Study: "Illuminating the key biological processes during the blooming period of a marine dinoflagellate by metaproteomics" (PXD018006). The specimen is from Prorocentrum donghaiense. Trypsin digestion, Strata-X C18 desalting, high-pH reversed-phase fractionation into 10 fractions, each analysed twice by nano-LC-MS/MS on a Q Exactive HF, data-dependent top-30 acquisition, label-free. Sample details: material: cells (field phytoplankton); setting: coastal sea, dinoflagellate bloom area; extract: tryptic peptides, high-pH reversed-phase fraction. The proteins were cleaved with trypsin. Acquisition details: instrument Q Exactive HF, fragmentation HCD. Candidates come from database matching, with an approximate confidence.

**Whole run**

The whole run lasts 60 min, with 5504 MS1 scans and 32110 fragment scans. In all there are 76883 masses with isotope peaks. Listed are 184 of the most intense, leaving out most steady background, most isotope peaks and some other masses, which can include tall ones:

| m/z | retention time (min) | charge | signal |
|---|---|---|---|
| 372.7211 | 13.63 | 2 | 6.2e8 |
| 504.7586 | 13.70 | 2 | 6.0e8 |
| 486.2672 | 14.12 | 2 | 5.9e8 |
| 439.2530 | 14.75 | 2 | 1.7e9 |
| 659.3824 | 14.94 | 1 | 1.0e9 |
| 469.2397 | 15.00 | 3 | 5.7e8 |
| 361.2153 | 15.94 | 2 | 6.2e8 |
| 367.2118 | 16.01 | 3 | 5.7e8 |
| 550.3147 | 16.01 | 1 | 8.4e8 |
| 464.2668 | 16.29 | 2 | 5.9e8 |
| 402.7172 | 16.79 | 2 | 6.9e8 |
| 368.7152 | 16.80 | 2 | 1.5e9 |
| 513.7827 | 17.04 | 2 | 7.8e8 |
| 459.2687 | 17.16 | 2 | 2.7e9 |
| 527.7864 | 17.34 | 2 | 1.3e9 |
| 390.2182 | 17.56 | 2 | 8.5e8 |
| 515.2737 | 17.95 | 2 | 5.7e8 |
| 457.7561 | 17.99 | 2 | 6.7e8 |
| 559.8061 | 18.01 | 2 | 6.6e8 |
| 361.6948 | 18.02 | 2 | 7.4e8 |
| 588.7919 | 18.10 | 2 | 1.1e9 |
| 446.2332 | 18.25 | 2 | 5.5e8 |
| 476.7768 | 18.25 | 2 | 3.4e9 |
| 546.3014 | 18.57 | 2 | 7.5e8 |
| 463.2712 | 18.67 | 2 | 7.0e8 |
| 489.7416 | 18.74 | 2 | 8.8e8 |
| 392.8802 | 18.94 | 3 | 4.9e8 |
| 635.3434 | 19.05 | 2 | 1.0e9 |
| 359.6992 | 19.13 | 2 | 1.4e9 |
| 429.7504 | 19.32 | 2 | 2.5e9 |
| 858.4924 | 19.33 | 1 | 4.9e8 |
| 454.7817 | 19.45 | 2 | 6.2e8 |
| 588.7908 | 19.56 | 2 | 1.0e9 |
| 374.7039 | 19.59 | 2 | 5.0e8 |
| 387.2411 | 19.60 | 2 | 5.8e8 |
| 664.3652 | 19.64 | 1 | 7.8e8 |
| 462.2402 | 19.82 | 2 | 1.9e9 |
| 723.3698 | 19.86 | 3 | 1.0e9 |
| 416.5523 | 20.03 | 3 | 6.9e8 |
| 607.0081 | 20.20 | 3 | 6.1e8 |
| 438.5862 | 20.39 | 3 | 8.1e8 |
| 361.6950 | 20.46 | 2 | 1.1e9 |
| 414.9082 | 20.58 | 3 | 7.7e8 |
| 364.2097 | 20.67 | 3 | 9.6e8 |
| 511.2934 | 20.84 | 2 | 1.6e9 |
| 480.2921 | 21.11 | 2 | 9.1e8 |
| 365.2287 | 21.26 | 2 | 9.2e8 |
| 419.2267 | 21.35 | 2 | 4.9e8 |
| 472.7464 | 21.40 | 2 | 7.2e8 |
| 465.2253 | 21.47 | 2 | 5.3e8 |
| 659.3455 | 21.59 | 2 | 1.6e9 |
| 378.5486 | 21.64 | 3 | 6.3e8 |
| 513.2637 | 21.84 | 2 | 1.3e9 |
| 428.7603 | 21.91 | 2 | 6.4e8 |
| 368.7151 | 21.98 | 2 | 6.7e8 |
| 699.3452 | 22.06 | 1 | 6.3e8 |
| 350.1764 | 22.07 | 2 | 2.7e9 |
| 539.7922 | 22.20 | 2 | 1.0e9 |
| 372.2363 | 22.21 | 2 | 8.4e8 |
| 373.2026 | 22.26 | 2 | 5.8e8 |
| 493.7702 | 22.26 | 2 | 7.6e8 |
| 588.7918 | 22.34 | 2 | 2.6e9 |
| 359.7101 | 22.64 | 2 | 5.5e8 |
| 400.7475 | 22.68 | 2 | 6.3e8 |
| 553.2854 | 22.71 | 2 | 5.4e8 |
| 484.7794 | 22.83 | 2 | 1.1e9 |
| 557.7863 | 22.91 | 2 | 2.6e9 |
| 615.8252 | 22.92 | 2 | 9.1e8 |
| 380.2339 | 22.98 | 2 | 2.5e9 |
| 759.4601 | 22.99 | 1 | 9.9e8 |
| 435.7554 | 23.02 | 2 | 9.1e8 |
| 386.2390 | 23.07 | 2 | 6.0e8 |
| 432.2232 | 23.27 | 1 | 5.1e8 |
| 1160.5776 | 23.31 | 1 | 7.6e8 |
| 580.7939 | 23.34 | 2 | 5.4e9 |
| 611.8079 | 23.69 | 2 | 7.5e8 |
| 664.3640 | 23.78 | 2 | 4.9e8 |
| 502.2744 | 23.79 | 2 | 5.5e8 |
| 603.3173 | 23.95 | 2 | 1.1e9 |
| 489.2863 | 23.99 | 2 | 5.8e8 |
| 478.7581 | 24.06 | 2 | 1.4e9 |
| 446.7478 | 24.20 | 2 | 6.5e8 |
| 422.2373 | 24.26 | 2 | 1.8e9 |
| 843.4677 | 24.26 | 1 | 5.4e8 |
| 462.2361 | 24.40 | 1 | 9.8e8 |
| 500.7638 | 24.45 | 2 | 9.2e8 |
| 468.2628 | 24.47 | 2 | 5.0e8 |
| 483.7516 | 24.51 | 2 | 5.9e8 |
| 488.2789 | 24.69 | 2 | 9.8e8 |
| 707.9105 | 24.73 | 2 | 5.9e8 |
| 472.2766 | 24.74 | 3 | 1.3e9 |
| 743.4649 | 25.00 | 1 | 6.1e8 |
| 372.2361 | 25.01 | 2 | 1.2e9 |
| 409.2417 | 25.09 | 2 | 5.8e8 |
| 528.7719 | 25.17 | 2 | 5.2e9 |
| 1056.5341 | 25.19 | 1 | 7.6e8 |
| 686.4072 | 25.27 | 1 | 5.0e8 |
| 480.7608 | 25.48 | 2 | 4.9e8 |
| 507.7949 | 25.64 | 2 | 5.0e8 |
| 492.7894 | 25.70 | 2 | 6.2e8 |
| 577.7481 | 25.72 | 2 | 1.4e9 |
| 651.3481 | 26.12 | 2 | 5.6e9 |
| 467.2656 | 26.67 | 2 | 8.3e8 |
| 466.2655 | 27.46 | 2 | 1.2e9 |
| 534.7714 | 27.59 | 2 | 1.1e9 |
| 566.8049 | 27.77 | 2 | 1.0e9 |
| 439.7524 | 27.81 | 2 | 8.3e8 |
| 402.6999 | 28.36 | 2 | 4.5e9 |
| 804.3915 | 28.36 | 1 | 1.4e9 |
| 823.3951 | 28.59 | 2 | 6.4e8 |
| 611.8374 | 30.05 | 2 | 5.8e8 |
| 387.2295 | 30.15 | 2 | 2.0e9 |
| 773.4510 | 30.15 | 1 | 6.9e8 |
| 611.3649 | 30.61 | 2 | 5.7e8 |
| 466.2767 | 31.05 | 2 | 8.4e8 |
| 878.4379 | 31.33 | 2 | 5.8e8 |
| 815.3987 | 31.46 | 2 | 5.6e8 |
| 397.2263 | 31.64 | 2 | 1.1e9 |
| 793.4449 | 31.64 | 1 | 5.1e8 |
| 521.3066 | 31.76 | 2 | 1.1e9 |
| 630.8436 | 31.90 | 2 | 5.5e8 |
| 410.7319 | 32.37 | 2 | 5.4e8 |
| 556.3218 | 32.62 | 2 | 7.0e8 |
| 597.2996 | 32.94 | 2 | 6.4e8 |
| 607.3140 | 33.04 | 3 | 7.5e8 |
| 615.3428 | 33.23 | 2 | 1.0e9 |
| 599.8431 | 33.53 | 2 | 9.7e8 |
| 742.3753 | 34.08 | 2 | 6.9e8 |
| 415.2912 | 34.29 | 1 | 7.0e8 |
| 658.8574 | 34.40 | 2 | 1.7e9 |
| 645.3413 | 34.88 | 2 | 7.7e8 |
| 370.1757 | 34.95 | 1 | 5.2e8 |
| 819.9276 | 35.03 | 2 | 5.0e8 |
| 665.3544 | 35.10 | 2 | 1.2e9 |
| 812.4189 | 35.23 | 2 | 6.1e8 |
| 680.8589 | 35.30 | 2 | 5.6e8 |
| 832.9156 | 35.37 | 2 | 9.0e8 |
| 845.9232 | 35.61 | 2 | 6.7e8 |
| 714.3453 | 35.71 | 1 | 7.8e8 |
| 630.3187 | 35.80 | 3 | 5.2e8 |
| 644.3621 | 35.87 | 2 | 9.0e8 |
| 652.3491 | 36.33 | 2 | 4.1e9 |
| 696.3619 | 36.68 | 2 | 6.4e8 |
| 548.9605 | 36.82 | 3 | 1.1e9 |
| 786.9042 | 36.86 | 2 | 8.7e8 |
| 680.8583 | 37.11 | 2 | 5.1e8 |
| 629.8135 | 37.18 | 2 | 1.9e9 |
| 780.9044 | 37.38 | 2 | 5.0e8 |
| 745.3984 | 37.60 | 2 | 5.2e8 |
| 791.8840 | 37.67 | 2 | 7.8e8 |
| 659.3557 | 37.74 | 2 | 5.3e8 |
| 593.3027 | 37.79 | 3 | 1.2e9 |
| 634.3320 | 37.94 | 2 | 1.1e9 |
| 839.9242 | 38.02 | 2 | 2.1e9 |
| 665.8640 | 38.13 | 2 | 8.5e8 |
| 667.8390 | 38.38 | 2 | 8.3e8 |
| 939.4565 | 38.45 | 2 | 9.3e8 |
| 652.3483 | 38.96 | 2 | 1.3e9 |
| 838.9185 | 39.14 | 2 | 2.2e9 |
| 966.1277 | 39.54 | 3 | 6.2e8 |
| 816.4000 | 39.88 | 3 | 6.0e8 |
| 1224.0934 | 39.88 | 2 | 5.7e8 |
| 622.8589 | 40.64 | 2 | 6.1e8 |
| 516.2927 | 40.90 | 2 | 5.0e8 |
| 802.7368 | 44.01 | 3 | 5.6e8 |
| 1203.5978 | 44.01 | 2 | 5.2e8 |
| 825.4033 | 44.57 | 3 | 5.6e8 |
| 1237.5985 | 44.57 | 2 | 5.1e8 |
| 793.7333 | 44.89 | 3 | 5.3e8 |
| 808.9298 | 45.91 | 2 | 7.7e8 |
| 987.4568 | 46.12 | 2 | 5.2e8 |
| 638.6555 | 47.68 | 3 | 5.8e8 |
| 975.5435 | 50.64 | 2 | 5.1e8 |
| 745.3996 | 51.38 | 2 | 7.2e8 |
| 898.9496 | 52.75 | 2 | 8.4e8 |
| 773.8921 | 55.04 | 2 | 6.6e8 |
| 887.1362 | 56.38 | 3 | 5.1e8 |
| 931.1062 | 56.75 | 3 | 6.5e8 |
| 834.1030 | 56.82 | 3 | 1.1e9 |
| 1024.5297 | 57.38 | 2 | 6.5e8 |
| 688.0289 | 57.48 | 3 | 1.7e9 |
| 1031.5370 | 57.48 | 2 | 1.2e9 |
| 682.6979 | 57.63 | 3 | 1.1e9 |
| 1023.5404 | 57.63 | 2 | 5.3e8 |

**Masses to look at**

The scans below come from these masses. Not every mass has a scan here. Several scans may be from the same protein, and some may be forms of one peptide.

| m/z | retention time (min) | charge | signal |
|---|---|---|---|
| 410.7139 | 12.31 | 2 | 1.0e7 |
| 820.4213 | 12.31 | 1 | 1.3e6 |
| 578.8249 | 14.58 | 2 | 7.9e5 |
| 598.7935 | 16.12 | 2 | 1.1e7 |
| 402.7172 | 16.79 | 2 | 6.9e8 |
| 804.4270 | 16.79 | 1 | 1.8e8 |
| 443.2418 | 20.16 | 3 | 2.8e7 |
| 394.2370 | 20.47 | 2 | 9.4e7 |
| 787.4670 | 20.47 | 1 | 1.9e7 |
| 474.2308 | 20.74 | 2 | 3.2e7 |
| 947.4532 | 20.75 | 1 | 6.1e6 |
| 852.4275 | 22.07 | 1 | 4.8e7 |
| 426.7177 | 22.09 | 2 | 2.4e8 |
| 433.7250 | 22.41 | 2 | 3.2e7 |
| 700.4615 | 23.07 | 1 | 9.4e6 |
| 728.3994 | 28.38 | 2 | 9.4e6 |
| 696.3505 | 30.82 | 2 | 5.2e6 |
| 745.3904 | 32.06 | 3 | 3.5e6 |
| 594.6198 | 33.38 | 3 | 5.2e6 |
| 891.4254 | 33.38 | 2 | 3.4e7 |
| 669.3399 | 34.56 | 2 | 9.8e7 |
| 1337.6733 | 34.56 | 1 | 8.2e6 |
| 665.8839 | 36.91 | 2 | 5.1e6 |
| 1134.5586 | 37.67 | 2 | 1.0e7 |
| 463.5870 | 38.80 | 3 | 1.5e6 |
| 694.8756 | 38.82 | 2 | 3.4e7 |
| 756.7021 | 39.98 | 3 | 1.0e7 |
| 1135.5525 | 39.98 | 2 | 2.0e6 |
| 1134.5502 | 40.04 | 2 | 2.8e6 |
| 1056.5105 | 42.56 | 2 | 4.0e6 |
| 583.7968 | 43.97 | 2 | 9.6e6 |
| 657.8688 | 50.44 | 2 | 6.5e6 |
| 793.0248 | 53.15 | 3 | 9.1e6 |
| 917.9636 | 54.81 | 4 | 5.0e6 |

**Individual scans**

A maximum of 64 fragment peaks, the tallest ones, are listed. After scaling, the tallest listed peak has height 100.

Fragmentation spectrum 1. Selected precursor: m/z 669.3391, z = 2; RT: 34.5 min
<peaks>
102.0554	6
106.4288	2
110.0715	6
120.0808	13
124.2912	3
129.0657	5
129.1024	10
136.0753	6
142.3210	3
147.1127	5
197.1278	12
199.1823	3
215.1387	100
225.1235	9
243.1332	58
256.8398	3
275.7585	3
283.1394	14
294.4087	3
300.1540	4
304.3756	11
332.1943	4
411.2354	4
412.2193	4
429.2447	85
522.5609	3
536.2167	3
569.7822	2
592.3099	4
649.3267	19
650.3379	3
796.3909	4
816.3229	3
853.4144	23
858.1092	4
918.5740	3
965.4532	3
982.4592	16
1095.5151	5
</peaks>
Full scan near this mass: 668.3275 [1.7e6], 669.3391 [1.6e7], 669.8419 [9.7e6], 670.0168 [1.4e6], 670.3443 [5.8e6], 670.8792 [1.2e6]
Ranked matches:
* EIIEGFGYPGQK, probability 99%
Fragment ions:
215.14	a(2)
429.24	y(4)
243.13	b(2)
853.41	y(8)
649.33	y(6)
982.46	y(9)
283.14	internal PGQ
120.08	F immonium
129.10	y(1)-H2O
225.12	b(2)-H2O
136.08	Y immonium
102.06	a(1)
147.11	y(1)
411.24	y(4)-H2O
412.22	y(4)-NH3
332.19	y(3)
300.15	internal IEG
796.39	y(7)
592.31	y(5)

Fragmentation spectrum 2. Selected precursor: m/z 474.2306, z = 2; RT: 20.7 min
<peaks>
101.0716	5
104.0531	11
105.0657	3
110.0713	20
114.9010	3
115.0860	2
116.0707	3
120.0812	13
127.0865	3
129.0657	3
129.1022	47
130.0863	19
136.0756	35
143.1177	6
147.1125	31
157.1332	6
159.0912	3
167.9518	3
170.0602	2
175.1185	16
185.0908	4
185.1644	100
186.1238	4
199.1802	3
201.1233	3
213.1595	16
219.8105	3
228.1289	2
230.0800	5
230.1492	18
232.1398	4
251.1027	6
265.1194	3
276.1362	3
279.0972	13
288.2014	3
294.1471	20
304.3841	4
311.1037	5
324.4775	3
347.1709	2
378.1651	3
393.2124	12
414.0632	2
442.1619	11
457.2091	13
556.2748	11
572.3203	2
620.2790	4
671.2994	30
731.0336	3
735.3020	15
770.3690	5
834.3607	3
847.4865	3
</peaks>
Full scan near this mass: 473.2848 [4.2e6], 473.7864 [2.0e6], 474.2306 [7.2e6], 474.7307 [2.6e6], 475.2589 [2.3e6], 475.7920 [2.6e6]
Ranked matches:
* LVDYYM[Oxidation]K, probability 99%
Fragment ions:
185.16	a(2)
129.10	y(1)-H2O
136.08	Y immonium
147.11	y(1)
671.30	y(5)-CH4SO
294.15	y(2)
130.09	y(1)-NH3
230.15	y(2)-CH4SO
213.16	b(2)
735.30	y(5)
457.21	y(3)
279.10	internal DY
393.21	y(3)-CH4SO
556.27	y(4)-CH4SO
104.05	M immonium
442.16	internal DYY
251.10	internal DY-CO
311.10	internal YM[Oxidation]
770.37	y(6)-CH4SO
620.28	y(4)
276.14	y(2)-H2O
834.36	y(6)
378.17	internal VDY

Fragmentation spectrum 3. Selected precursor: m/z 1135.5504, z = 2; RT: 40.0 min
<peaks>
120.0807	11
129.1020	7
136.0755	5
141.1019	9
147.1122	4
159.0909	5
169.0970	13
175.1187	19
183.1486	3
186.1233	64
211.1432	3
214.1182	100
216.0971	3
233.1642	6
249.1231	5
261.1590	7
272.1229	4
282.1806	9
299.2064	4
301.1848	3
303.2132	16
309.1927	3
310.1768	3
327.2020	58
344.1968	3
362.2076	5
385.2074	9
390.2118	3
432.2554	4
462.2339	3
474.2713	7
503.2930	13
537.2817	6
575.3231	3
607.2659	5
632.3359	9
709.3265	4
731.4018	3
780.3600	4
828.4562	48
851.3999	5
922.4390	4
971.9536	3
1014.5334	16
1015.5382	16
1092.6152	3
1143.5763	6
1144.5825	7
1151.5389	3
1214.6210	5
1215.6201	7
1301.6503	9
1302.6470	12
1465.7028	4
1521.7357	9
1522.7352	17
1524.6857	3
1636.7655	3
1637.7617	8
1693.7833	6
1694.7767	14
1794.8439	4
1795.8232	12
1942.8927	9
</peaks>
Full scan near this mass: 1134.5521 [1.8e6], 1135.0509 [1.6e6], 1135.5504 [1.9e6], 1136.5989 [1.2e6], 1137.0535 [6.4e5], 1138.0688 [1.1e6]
Ranked matches:
* NVIFTGN[Deamidated]GYSAEWPVEAEKR via the M+2 peak, probability 90%
Fragment ions:
214.12	b(2)
186.12	a(2)
327.20	b(3)
828.46	y(7)
175.12	y(1)
1522.74	y(13) M+1
303.21	y(2)
1015.54	y(8) M+1
1014.53	y(8)
1694.78	y(15) M+1
503.29	y(4)
1302.65	y(11) M+1
120.08	F immonium
632.34	b(6)
1521.74	y(13)
1301.65	y(11)
1637.76	b(15) M+1
1215.62	y(10) M+1
474.27	b(4)
261.16	internal IF
1144.58	y(9) M+1
233.16	internal IF-CO
1693.78	y(15)
1143.58	y(9)
159.09	W immonium
362.21	internal IFT
136.08	Y immonium
249.12	internal FT
1214.62	y(10)
432.26	y(3)
299.21	a(3)
1794.84	y(16)
1636.77	b(15)
575.32	b(5)
344.20	internal IFT-H2O
731.40	y(6)
310.18	b(3)-NH3
309.19	b(3)-H2O

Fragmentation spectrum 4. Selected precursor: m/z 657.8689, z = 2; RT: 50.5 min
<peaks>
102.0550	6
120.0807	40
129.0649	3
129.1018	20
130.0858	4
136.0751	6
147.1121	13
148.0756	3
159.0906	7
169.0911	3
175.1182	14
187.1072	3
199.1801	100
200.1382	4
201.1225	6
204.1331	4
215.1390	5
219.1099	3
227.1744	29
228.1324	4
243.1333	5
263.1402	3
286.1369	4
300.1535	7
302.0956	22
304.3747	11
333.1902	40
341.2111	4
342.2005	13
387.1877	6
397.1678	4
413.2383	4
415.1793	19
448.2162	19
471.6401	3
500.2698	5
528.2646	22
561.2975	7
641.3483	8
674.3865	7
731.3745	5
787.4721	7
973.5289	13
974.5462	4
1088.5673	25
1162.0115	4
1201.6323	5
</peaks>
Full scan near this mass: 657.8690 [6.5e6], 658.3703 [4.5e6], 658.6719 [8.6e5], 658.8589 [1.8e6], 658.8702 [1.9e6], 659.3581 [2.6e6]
Ranked matches:
* ILDGEILIDWK, probability 99%
Fragment ions:
199.18	a(2)
333.19	y(2)
227.17	b(2)
1088.57	y(9)
302.10	internal DGE
528.26	b(5)
129.10	y(1)-H2O
448.22	y(3)
415.18	internal LDGE
973.53	y(8)
147.11	y(1)
342.20	b(3)
641.35	b(6)
561.30	y(4)
159.09	W immonium
300.15	internal GEI
674.39	y(5)
787.47	y(6)
102.06	E immonium
215.14	internal EI-CO
500.27	a(5)
243.13	internal EI
1201.63	y(10)
130.09	y(1)-NH3
413.24	internal GEIL
286.14	internal LDG

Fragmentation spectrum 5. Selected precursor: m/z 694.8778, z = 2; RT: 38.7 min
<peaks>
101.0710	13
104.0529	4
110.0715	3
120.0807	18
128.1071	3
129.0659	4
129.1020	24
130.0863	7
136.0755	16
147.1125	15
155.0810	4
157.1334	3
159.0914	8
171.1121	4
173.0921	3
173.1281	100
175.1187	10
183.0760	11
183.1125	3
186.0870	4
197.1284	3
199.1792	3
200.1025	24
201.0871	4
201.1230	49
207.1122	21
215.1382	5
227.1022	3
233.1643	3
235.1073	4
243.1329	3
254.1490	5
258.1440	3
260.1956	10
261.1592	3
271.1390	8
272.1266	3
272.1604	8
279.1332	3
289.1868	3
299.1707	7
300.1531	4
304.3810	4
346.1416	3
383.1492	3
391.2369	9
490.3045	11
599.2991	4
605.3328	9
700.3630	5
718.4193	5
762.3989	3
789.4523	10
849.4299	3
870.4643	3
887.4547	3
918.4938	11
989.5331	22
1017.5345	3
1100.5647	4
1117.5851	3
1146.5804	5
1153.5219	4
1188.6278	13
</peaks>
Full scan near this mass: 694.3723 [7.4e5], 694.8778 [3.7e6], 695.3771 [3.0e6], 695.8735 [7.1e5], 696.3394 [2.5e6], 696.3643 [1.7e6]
Ranked matches:
* TVAQAVALDEMLK, probability 95%
Fragment ions:
173.13	a(2)
201.12	b(2)
200.10	internal AQ
129.10	y(1)-H2O
989.53	y(9)
147.11	y(1)
1188.63	y(11)
101.07	Q immonium
918.49	y(8)
260.20	y(2)
391.24	y(3)
272.16	b(3)
271.14	internal AQA
130.09	y(1)-NH3
299.17	internal VAQ
254.15	b(3)-H2O
104.05	M immonium
1100.56	y(10)-NH3
171.11	internal VA
300.15	internal ALD
183.11	b(2)-H2O
1117.59	y(10)

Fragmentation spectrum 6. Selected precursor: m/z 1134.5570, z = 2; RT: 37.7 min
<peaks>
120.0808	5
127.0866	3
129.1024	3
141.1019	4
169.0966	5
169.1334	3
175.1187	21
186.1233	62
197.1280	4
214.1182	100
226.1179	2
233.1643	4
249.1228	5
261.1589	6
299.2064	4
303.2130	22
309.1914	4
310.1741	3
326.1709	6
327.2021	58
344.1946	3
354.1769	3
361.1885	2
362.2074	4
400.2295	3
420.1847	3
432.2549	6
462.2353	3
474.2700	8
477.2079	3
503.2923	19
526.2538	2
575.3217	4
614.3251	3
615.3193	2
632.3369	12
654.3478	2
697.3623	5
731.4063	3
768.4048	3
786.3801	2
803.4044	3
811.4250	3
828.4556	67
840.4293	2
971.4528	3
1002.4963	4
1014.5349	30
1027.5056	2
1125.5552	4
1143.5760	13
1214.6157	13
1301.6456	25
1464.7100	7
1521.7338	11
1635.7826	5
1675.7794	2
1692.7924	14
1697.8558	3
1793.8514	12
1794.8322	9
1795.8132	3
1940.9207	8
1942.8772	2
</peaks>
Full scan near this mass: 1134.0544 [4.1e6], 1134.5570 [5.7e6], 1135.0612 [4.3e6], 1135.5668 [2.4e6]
Ranked matches:
* NVIFTGNGYSAEWPVEAEKR via the M+1 peak, probability 99%
Fragment ions:
214.12	b(2)
828.46	y(7)
186.12	a(2)
327.20	b(3)
1014.53	y(8)
1301.65	y(11)
303.21	y(2)
175.12	y(1)
503.29	y(4)
1692.79	y(15)
1143.58	y(9)
1214.62	y(10)
1793.85	y(16)
632.34	b(6)
1521.73	y(13)
474.27	b(4)
1940.92	y(17)
1464.71	y(12)
432.25	y(3)
326.17	internal PVE
261.16	internal IF
120.08	F immonium
249.12	internal FT
1635.78	b(15)
233.16	internal IF-CO
299.21	a(3)
362.21	internal IFT
197.13	internal PV
575.32	b(5)
309.19	b(3)-H2O
169.13	internal PV-CO
811.43	y(7)-NH3
310.17	b(3)-NH3
614.33	b(6)-H2O
420.18	internal FTGN
731.41	y(6)
344.19	internal IFT-H2O
803.40	b(8)
1675.78	y(15)-NH3
654.35	internal PVEAEK
786.38	b(8)-NH3
526.25	internal PVEAE
1027.51	y(18)^2

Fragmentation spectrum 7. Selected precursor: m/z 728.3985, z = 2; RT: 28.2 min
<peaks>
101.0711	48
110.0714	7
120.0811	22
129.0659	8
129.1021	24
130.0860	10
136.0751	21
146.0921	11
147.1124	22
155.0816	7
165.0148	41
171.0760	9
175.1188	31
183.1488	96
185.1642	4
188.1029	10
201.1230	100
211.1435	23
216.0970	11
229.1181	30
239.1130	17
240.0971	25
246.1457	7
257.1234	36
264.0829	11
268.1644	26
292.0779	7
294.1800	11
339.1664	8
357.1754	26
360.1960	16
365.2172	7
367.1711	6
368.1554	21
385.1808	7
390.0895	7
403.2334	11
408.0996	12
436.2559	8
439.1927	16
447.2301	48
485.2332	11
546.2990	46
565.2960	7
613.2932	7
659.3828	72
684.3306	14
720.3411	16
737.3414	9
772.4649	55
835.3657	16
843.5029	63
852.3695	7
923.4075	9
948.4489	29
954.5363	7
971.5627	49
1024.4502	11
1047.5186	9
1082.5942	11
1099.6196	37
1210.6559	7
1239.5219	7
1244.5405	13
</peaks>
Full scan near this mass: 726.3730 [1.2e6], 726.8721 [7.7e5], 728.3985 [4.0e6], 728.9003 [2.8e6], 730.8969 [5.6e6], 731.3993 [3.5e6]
Ranked matches:
* DIQQQAIIVSGQR, probability 99%
Fragment ions:
201.12	a(2)
659.38	y(6)
843.50	y(8)
772.46	y(7)
971.56	y(9)
101.07	Q immonium
447.23	y(4)
546.30	y(5)
1099.62	y(10)
257.12	internal QQ
175.12	y(1)
229.12	b(2)
357.18	b(3)
360.20	y(3)
684.33	b(6)
485.23	b(4)
1082.59	y(10)-NH3
339.17	b(3)-H2O
385.18	internal QQQ
613.29	b(5)
1210.66	y(11)-NH3
954.54	y(9)-NH3

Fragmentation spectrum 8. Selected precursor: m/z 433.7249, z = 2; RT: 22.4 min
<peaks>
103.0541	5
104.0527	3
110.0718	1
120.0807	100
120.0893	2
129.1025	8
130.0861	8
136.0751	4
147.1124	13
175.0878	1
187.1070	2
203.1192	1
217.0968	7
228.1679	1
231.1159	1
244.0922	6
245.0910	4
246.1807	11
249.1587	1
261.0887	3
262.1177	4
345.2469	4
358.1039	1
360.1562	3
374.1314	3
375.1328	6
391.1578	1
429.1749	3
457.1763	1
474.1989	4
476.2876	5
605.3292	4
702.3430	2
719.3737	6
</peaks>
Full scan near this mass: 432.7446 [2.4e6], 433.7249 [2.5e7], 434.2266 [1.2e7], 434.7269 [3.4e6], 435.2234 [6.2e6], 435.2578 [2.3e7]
Ranked matches: no confident match

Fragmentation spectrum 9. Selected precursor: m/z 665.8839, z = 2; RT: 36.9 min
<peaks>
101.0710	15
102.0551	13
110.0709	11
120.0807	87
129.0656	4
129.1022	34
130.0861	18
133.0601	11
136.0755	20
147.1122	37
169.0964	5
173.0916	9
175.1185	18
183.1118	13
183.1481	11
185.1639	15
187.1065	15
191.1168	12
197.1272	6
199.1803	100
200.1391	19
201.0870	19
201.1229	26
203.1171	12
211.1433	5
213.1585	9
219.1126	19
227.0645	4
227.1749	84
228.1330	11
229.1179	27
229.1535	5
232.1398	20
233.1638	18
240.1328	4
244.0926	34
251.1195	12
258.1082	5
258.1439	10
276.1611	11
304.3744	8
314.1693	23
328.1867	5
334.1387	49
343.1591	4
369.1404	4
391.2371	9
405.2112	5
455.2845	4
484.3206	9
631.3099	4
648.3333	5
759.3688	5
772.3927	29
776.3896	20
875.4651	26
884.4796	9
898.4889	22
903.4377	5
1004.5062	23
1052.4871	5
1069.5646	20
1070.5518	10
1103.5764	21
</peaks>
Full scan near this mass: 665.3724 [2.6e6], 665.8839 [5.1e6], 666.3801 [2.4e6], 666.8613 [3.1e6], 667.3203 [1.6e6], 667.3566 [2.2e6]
Ranked matches:
* LLVEVQQEMLK via the M+1 peak, probability 90%
Fragment ions:
199.18	a(2)
227.17	b(2)
147.11	y(1)
129.10	y(1)-H2O
875.47	y(7)
1004.51	y(8)
1103.58	y(9)
776.39	y(6)
130.09	y(1)-NH3
101.07	Q immonium
102.06	E immonium
1070.55	b(9)
391.24	y(3)
648.33	y(5)
759.37	y(6)-NH3
328.19	internal VEV
631.31	y(5)-NH3
455.28	b(4)

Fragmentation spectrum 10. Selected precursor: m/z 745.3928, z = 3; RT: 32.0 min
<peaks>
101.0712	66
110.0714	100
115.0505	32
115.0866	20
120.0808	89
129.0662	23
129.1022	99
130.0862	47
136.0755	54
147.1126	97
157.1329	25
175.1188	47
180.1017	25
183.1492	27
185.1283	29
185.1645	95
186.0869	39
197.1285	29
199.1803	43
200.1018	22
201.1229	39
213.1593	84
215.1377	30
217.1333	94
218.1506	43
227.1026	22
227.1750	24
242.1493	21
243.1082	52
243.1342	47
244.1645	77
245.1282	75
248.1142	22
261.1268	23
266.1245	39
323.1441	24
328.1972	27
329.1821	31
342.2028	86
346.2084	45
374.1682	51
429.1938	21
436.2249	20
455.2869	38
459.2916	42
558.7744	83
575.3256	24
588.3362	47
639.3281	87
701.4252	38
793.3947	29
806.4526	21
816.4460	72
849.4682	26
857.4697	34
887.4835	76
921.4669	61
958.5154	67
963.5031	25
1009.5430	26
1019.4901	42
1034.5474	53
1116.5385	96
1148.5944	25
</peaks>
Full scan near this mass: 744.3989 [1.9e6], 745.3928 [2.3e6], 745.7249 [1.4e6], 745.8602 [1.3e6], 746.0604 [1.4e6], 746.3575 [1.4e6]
Ranked matches:
* IM[Oxidation]IHQPLGGAGGQAADIEIQAK, probability 99%
Fragment ions:
110.07	H immonium
129.10	y(1)-H2O
147.11	y(1)
639.33	b(5)
342.20	y(6)-H2O^2
887.48	y(8)
816.45	y(7)
958.52	y(9)
101.07	Q immonium
1034.55	b(10)
243.11	internal GGQ
588.34	y(5)
130.09	y(1)-NH3
346.21	y(3)
218.15	y(2)
459.29	y(4)
201.12	y(2)-NH3
186.09	internal GGA
701.43	y(6)
329.18	y(3)-NH3
197.13	b(2)-CH4SO
328.20	y(3)-H2O
849.47	b(7)
963.50	b(9)
1148.59	b(12)
261.13	b(2)

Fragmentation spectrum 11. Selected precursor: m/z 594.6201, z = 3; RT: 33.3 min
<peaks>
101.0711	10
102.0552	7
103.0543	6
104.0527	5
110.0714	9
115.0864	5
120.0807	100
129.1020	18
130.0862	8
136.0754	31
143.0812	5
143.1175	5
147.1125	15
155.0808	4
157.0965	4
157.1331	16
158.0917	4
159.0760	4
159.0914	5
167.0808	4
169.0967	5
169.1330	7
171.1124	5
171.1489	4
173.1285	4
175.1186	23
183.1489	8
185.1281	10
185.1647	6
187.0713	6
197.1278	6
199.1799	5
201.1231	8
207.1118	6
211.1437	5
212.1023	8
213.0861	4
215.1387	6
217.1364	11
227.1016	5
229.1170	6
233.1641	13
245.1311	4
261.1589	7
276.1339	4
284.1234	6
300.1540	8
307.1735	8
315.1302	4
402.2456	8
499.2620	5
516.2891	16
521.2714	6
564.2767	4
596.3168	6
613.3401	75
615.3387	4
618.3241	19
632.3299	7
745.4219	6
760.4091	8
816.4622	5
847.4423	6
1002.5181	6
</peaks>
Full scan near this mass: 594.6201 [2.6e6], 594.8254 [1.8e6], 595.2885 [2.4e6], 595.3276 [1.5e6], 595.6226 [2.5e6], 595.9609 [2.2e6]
Ranked matches:
* LFQGETDGSSFPNGGLR, probability 90%
Fragment ions:
120.08	F immonium
613.34	y(6)
175.12	y(1)
516.29	y(5)
233.16	a(2)
101.07	Q immonium
307.17	y(6)^2
402.25	y(4)
212.10	internal PN
760.41	y(7)
261.16	b(2)
102.06	E immonium
596.32	y(6)-NH3
187.07	internal GE
847.44	y(8)
171.11	internal GL
499.26	y(5)-NH3
143.12	internal GL-CO
276.13	internal FQ
159.08	internal GE-CO
315.13	internal QGE
158.09	y(1)-NH3

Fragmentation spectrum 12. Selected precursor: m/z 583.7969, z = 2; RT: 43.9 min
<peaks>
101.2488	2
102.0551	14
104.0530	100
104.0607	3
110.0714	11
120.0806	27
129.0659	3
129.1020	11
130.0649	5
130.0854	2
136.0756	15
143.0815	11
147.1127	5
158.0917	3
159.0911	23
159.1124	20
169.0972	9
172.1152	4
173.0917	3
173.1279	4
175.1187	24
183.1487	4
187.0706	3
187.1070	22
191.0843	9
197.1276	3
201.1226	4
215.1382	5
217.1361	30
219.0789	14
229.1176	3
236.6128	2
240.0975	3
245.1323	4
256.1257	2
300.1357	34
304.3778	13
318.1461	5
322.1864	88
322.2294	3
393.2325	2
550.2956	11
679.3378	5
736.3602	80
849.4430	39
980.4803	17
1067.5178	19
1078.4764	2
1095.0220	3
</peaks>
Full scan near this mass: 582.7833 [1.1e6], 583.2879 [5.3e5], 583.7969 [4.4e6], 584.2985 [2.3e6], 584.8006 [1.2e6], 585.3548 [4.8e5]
Ranked matches:
* VSMLGELDFR, probability 99%
Fragment ions:
104.05	M immonium
322.19	y(2)
736.36	y(6)
849.44	y(7)
300.14	b(3)-H2O
217.14	internal ML-CO
120.08	F immonium
175.12	y(1)
187.11	b(2)
159.11	a(2)
1067.52	y(9)
980.48	y(8)
102.06	E immonium
219.08	internal SM
550.30	y(4)
191.08	internal SM-CO
169.10	b(2)-H2O
679.34	y(5)
318.15	b(3)
245.13	internal ML
201.12	internal LD-CO
187.07	internal GE
158.09	y(1)-NH3
229.12	internal LD

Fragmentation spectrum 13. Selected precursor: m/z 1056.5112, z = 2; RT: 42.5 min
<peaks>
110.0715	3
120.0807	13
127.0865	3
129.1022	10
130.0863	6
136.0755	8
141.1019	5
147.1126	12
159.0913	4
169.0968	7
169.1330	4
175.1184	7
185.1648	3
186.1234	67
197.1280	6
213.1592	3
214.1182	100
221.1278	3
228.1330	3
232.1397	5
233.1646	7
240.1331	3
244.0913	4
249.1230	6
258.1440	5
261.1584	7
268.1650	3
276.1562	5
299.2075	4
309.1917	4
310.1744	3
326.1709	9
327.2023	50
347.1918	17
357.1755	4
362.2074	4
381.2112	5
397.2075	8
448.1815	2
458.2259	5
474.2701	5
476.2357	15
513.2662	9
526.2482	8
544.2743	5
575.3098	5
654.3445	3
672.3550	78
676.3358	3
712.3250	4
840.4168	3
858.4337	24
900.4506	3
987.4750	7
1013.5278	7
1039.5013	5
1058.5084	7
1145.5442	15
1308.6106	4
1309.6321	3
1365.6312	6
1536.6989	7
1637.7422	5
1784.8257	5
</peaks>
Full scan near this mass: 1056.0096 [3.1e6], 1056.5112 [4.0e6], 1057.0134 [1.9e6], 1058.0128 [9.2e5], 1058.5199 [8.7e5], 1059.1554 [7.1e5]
Ranked matches:
* NVIFTGNGYSAEWPVEAEK via the M+1 peak, probability 99%
Fragment ions:
214.12	b(2)
672.36	y(6)
186.12	a(2)
327.20	b(3)
858.43	y(7)
347.19	y(3)
1145.54	y(10)
476.24	y(4)
120.08	F immonium
147.11	y(1)
129.10	y(1)-H2O
326.17	internal PVE
526.25	internal PVEAE
136.08	Y immonium
397.21	internal PVEA
1058.51	y(9)
1536.70	b(14)
987.48	y(8)
233.16	internal IF-CO
261.16	internal IF
1365.63	y(12)
249.12	internal FT
197.13	internal PV
130.09	y(1)-NH3
458.23	y(4)-H2O
258.14	y(2)-H2O
276.16	y(2)
1637.74	y(15)
474.27	b(4)
169.13	internal PV-CO
299.21	a(3)
159.09	W immonium
309.19	b(3)-H2O
362.21	internal IFT
1308.61	y(11)
654.34	y(6)-H2O
213.16	internal VI
310.17	b(3)-NH3
185.16	internal VI-CO
221.13	internal FT-CO
840.42	y(7)-H2O

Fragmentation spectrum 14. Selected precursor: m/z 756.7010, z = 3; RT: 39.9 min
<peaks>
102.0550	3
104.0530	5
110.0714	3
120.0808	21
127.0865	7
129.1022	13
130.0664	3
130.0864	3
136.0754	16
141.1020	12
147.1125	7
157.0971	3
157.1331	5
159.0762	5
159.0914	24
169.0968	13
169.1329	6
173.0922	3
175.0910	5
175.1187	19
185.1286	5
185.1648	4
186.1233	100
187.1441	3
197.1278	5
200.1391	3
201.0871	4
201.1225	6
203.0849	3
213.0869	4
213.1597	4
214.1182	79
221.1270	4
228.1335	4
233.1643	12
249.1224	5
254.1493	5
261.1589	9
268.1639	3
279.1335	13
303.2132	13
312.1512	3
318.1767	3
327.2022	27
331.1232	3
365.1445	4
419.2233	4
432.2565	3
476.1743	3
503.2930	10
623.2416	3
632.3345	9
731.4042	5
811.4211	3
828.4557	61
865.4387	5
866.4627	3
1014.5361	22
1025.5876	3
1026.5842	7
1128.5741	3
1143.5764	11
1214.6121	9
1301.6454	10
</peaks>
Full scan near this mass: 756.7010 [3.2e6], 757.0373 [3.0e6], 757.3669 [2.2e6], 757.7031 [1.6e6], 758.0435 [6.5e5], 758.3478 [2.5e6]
Ranked matches:
* NVIFTGN[Deamidated]GYSAEWPVEAEKR, probability 90%
Fragment ions:
186.12	a(2)
214.12	b(2)
828.46	y(7)
327.20	b(3)
159.09	W immonium
1014.54	y(8)
120.08	F immonium
175.12	y(1)
136.08	Y immonium
303.21	y(2)
233.16	internal IF-CO
1143.58	y(9)
1301.65	y(11)
503.29	y(4)
632.33	b(6)
1214.61	y(10)
261.16	internal IF
169.13	internal PV-CO
159.08	internal TG
249.12	internal FT
197.13	internal PV
731.40	y(6)
221.13	internal FT-CO
185.16	internal VI-CO
201.09	internal AE
213.16	internal VI
331.12	internal TGN[Deamidated]G
173.09	internal AE-CO
102.06	E immonium
432.26	y(3)

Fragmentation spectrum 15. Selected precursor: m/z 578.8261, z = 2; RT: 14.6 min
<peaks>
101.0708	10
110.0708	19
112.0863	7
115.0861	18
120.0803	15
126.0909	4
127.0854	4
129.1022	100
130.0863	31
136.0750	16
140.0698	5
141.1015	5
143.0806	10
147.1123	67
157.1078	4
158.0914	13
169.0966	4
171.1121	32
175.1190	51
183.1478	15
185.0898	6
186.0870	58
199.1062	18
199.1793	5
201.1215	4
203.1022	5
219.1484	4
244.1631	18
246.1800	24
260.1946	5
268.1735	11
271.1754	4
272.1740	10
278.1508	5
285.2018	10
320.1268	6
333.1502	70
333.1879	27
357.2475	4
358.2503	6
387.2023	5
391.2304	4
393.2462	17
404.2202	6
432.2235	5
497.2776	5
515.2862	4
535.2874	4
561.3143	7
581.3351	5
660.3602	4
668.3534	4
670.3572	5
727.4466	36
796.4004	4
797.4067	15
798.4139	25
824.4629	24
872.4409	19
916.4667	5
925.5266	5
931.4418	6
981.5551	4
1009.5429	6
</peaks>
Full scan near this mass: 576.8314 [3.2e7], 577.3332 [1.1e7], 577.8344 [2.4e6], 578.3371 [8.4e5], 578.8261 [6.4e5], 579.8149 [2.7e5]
Ranked matches:
* KRPDLVN[Deamidated]TGR, probability 95%
Fragment ions:
175.12	y(1)
333.19	y(3)
824.46	b(7)
872.44	y(8)
158.09	y(1)-NH3
268.17	b(2)-NH3
285.20	b(2)
112.09	R-NH3 immonium
404.22	b(7)-NH3^2
497.28	b(4)
925.53	b(8)
660.36	y(6)
157.11	y(1)-H2O

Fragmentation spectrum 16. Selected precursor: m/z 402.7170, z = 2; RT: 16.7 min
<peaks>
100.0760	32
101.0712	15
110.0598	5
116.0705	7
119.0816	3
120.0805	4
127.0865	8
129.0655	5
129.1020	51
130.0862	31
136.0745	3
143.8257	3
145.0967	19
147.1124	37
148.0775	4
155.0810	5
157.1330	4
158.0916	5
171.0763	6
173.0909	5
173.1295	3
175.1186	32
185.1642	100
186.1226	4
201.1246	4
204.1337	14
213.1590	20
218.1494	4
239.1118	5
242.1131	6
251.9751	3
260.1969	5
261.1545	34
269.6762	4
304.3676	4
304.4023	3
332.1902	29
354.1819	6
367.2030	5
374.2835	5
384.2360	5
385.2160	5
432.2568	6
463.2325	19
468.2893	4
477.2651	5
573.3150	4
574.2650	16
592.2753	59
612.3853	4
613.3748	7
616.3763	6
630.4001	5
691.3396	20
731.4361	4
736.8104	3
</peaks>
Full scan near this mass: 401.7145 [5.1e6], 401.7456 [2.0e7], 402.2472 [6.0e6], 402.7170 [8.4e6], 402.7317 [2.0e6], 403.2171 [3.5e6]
Ranked matches:
* LVEMAGGK, probability 99%
Fragment ions:
185.16	a(2)
592.28	y(6)
129.10	y(1)-H2O
147.11	y(1)
261.15	y(3)
130.09	y(1)-NH3
332.19	y(4)
213.16	b(2)
691.34	y(7)
463.23	y(5)
574.27	y(6)-H2O
101.07	internal AG-CO
204.13	y(2)
129.07	internal AG
186.12	y(2)-H2O

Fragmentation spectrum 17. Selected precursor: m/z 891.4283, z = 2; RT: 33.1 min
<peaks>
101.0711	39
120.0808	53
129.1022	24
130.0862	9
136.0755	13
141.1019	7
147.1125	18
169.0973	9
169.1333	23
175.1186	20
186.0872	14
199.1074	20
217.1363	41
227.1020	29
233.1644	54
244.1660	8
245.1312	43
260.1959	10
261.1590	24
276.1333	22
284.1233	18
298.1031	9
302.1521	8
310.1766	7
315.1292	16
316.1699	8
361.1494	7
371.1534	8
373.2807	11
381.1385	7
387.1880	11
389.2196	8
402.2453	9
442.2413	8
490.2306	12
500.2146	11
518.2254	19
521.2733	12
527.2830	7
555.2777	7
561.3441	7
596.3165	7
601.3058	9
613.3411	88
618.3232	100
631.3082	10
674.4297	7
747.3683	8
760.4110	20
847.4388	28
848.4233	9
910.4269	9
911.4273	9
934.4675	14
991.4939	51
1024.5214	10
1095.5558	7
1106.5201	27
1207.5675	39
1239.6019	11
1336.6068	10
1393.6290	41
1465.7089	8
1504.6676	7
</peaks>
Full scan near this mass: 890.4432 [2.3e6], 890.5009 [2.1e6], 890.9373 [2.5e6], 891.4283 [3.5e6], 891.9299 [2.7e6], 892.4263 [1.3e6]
The same neutral mass as scan 11, at another charge and at about the same time. The peaks in common include that scan's b(2), y(1), y(4), y(6), y(7) and y(8).
Ranked matches:
* LFQGETDGSSFPNGGLR, probability 99%
Fragment ions:
613.34	y(6)
233.16	a(2)
120.08	F immonium
991.49	y(10)
1393.63	y(14)
1207.57	y(12)
101.07	Q immonium
847.44	y(8)
1106.52	y(11)
261.16	b(2)
276.13	internal FQ
175.12	y(1)
760.41	y(7)
315.13	internal QGE
186.09	internal QG
934.47	y(9)
1336.61	y(13)
402.25	y(4)
389.22	b(3)
1504.67	y(15)-NH3
596.32	y(6)-NH3

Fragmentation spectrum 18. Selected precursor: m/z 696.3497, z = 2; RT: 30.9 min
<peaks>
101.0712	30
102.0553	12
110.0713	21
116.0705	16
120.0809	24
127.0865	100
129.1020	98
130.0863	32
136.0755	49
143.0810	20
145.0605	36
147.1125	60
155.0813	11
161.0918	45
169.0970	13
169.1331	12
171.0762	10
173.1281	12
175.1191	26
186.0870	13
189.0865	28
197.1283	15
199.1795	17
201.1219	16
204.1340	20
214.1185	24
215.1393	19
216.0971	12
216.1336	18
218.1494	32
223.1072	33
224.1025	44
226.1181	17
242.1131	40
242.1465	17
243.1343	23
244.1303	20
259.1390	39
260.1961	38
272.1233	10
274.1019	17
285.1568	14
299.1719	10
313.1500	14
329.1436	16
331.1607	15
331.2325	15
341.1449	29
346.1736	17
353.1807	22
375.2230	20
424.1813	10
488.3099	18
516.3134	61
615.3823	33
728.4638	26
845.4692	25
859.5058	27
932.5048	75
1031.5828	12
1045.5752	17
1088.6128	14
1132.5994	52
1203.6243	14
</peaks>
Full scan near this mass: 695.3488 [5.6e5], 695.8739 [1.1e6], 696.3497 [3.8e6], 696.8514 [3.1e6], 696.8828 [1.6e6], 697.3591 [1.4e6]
Ranked matches:
* TSDGVSGNSVLDLK, probability 90%
Fragment ions:
129.10	y(1)-H2O
932.50	y(9)
147.11	y(1)
161.09	a(2)
260.20	y(2)
130.09	y(1)-NH3
189.09	b(2)
845.47	y(8)
244.13	internal GVS
375.22	y(3)
488.31	y(4)
226.12	internal GVS-H2O
1203.62	y(12)
1031.58	y(10)
272.12	internal DGV
171.08	b(2)-H2O

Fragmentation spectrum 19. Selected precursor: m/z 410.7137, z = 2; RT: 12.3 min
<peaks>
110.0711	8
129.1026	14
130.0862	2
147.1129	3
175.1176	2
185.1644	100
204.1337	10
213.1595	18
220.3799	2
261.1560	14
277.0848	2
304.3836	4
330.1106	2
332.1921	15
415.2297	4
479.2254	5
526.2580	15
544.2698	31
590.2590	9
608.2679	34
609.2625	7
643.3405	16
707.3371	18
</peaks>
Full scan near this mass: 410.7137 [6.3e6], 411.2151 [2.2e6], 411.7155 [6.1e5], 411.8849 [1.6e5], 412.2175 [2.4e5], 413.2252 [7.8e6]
Against scan 16, this peptide measures about 15.99 Da heavier. Recurring here: scan 16's b(2), y(1), y(2), y(3) and y(4). Shifted by that mass: scan 16's y(5) to 479.23, y(6) to 608.27, y(7) to 707.34.
Ranked matches:
* LVEM[Oxidation]AGGK, probability 99%
Fragment ions:
185.16	a(2)
608.27	y(6)
544.27	y(6)-CH4SO
213.16	b(2)
707.34	y(7)
643.34	y(7)-CH4SO
332.19	y(4)
129.10	y(1)-H2O
261.16	y(3)
204.13	y(2)
590.26	y(6)-H2O
479.23	y(5)
415.23	y(5)-CH4SO
147.11	y(1)
130.09	y(1)-NH3
277.08	internal EM[Oxidation]

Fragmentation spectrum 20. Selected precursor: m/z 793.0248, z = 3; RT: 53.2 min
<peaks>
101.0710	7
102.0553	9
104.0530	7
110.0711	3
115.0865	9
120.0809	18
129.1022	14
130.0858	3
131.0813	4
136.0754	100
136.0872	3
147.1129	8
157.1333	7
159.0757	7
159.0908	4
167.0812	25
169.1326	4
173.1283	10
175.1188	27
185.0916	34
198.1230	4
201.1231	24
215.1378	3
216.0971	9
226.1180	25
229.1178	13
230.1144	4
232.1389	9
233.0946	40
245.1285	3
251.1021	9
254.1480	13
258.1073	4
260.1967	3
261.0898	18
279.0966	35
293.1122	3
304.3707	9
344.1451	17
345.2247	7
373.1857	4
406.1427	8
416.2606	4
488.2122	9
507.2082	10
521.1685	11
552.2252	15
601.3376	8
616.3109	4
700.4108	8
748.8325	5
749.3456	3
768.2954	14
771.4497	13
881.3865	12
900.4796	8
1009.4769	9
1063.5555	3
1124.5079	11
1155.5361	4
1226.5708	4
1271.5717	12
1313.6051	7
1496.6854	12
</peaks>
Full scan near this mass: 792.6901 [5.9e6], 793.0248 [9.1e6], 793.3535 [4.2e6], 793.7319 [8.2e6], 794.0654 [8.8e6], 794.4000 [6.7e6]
Ranked matches:
* EMYDLDLPQFDKITDMMDR via the M+1 peak, probability 99%
Fragment ions:
136.08	Y immonium
233.09	a(2)
279.10	internal YD
175.12	y(1)
226.12	internal PQ
201.12	internal DL-CO
261.09	b(2)
120.08	F immonium
344.15	internal DLD
552.23	y(4)
768.30	y(6)
229.12	internal DL
1496.69	y(12)
881.39	y(7)
1271.57	y(10)
521.17	b(4)-H2O
1124.51	y(9)
507.21	internal YDLD
488.21	internal PQFD
1009.48	y(8)
251.10	internal YD-CO
102.06	a(1)
406.14	b(3)-H2O
101.07	Q immonium
104.05	M immonium
373.19	internal PQF
198.12	internal PQ-CO
616.31	internal PQFDK
215.14	internal IT

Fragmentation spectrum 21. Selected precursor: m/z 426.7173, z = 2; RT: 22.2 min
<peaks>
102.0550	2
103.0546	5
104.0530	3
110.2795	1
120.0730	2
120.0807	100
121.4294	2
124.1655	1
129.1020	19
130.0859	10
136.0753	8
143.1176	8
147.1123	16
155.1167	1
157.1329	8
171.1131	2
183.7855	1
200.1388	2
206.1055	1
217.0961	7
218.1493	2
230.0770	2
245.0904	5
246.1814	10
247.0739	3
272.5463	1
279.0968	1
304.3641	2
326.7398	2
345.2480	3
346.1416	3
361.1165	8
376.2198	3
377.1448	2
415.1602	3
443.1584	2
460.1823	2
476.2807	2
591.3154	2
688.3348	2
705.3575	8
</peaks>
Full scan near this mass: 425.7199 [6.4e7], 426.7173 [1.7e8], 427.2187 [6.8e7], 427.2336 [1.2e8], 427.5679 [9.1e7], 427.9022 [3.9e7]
Ranked matches:
* FNDMVVK, probability 99%
Fragment ions:
120.08	F immonium
129.10	y(1)-H2O
147.11	y(1)
246.18	y(2)
130.09	y(1)-NH3
361.12	internal NDM
705.36	y(6)
245.09	b(2)-NH3
346.14	internal DMV
247.07	internal DM
345.25	y(3)
104.05	M immonium
230.08	internal ND
460.18	internal NDMV
688.33	y(6)-NH3
377.14	b(3)
591.32	y(5)

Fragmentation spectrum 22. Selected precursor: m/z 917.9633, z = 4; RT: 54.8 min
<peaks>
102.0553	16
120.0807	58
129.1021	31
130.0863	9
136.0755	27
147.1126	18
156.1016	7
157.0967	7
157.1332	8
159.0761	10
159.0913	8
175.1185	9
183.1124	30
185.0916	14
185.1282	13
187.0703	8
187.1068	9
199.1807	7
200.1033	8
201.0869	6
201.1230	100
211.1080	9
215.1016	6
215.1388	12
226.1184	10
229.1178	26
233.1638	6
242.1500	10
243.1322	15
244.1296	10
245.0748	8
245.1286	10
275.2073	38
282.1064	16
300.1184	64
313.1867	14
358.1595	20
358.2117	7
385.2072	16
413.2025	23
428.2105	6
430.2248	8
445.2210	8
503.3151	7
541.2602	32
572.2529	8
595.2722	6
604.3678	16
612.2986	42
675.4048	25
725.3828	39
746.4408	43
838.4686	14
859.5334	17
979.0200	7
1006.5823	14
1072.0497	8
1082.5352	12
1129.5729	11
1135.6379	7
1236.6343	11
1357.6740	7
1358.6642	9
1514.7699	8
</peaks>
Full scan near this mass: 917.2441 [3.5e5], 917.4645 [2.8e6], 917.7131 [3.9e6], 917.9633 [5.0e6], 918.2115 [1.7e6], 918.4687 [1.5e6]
Ranked matches:
* EM[Oxidation]PPDLQAILDGIDADGSGKIDYTEFLAATLDKK via the M+2 peak, probability 60%
* EMP[Oxidation]PDLQAILDGIDADGSGKIDYTEFLAATLDKK via the M+2 peak, probability 15%
* EMPP[Oxidation]DLQAILDGIDADGSGKIDYTEFLAATLDKK via the M+2 peak, probability 15%
Fragment ions for the first candidate:
120.08	F immonium
746.44	y(7)
275.21	y(2)
129.10	y(1)-H2O
136.08	Y immonium
675.40	y(6)
147.11	y(1)
859.53	y(8)
604.37	y(5)
102.06	a(1)
313.19	internal LQA
1006.58	y(9)
1129.57	y(21)^2
244.13	internal AAT
226.12	internal AAT-H2O
187.11	y(3)-NH3^2
130.09	y(1)-NH3
1514.77	y(13)
1072.05	y(20)^2
503.32	y(4)
1135.64	y(10)
979.02	y(18)^2
428.21	internal DLQA

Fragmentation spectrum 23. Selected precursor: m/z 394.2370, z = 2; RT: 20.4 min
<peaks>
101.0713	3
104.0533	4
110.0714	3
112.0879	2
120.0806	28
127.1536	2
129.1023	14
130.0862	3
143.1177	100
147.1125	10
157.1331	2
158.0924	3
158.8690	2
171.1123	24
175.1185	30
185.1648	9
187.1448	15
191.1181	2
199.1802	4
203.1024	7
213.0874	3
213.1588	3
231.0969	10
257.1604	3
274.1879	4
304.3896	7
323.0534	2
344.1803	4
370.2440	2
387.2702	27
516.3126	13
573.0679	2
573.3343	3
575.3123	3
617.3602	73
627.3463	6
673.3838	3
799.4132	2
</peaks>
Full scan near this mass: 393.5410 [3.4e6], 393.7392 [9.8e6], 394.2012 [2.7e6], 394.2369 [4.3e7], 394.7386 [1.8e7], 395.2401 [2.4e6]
Ranked matches:
* AVTELVR, probability 95%
Fragment ions:
143.12	a(2)
617.36	y(5)
175.12	y(1)
387.27	y(3)
171.11	b(2)
516.31	y(4)
231.10	internal TE
185.16	internal LV-CO
203.10	internal TE-CO
344.18	internal TEL
274.19	y(2)
213.16	internal LV
257.16	y(2)-NH3
158.09	y(1)-NH3
213.09	internal TE-H2O
370.24	y(3)-NH3
112.09	R-NH3 immonium

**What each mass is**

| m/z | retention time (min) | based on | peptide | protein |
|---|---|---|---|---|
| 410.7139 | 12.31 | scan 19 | LVEM[Oxidation]AGGK | fructose-bisphosphatase (A0ABN9WTR9) |
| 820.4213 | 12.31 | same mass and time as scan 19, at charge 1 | LVEM[Oxidation]AGGK | fructose-bisphosphatase (A0ABN9WTR9) |
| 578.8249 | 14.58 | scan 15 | KRPDLVN[Deamidated]TGR | GS catalytic domain-containing protein (A0ABN9QTQ1) |
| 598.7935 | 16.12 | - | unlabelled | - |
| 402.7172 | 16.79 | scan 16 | LVEMAGGK | fructose-bisphosphatase (A0ABN9WTR9) |
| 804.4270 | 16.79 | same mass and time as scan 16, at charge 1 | LVEMAGGK | fructose-bisphosphatase (A0ABN9WTR9) |
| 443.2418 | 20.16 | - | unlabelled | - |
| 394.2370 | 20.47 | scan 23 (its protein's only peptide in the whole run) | AVTELVR | ABC1 atypical kinase-like domain-containing protein (A0ABN9R6Q2) (rests on one peptide) |
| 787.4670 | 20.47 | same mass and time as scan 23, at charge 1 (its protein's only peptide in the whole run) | AVTELVR | ABC1 atypical kinase-like domain-containing protein (A0ABN9R6Q2) (rests on one peptide) |
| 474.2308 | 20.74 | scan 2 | LVDYYM[Oxidation]K | fructose-bisphosphatase (A0ABN9WTR9) |
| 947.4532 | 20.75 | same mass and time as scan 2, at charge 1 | LVDYYM[Oxidation]K | fructose-bisphosphatase (A0ABN9WTR9) |
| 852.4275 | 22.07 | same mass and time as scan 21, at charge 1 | FNDMVVK | fructose-bisphosphatase (A0ABN9WTR9) |
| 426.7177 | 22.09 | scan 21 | FNDMVVK | fructose-bisphosphatase (A0ABN9WTR9) |
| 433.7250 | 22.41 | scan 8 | unlabelled | - |
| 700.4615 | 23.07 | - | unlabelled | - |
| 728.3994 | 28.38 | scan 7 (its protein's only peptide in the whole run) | DIQQQAIIVSGQR | RNA helicase (A0ABN9WKZ6) (rests on one peptide) |
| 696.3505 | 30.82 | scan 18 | TSDGVSGNSVLDLK | fructose-bisphosphatase (A0ABN9WTR9) |
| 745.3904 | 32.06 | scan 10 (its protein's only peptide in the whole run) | IM[Oxidation]IHQPLGGAGGQAADIEIQAK | ATP-dependent Clp protease proteolytic subunit (A0ABN9VW15) (rests on one peptide) |
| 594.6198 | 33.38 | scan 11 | LFQGETDGSSFPNGGLR | GS catalytic domain-containing protein (A0ABN9QTQ1) |
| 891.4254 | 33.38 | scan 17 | LFQGETDGSSFPNGGLR | GS catalytic domain-containing protein (A0ABN9QTQ1) |
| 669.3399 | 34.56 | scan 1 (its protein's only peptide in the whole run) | EIIEGFGYPGQK | Uncharacterized protein (A0ABN9VTZ3) (rests on one peptide) |
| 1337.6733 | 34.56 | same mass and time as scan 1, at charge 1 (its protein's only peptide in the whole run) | EIIEGFGYPGQK | Uncharacterized protein (A0ABN9VTZ3) (rests on one peptide) |
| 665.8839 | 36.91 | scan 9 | LLVEVQQEMLK via the M+1 peak | GS catalytic domain-containing protein (A0ABN9QTQ1) |
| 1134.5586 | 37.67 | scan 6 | NVIFTGNGYSAEWPVEAEKR via the M+1 peak | GS catalytic domain-containing protein (A0ABN9QTQ1) |
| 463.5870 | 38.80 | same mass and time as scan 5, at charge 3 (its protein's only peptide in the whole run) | TVAQAVALDEMLK | Adenylate kinase active site lid domain-containing protein (A0ABN9SSH6) (rests on one peptide) |
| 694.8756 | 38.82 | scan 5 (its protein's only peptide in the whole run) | TVAQAVALDEMLK | Adenylate kinase active site lid domain-containing protein (A0ABN9SSH6) (rests on one peptide) |
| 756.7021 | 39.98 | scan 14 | NVIFTGN[Deamidated]GYSAEWPVEAEKR | GS catalytic domain-containing protein (A0ABN9QTQ1) |
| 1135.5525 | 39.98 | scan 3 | NVIFTGN[Deamidated]GYSAEWPVEAEKR via the M+2 peak | GS catalytic domain-containing protein (A0ABN9QTQ1) |
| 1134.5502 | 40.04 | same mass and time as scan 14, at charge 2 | NVIFTGN[Deamidated]GYSAEWPVEAEKR | GS catalytic domain-containing protein (A0ABN9QTQ1) |
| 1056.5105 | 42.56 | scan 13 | NVIFTGNGYSAEWPVEAEK via the M+1 peak | GS catalytic domain-containing protein (A0ABN9QTQ1) |
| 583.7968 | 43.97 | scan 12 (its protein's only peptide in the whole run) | VSMLGELDFR | ABC1 atypical kinase-like domain-containing protein (A0ABN9SW45) (rests on one peptide) |
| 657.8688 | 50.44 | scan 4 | ILDGEILIDWK | Uncharacterized protein (A0ABN9YEX1) |
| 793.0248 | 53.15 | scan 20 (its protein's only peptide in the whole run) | EMYDLDLPQFDKITDMMDR via the M+1 peak | ABC1 atypical kinase-like domain-containing protein (A0ABN9R6Q2) (rests on one peptide) |
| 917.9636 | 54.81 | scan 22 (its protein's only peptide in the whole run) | EM[Oxidation]PPDLQAILDGIDADGSGKIDYTEFLAATLDKK via the M+2 peak (site uncertain) | Calmodulin (A0ABN9R383) (rests on one peptide) |

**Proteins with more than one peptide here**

- Scans 2, 16, 18, 19 and 21: 4 peptides of fructose-bisphosphatase (PCOR1329_LOCUS69650, A0ABN9WTR9, Prorocentrum cordatum). These scans cover residues 467-473, 523-544 and 565-571 of its 576 residues.
- Scans 3, 6, 9, 11, 13, 14, 15 and 17: 5 peptides of GS catalytic domain-containing protein (PCOR1329_LOCUS14137, A0ABN9QTQ1, Prorocentrum cordatum). These scans cover residues 196-212, 303-312, 340-350 and 557-576 of its 735 residues.
- Scans 20 and 23: 2 peptides of ABC1 atypical kinase-like domain-containing protein (PCOR1329_LOCUS18099, A0ABN9R6Q2, Prorocentrum cordatum). These scans cover residues 61-67 and 163-181 of its 398 residues.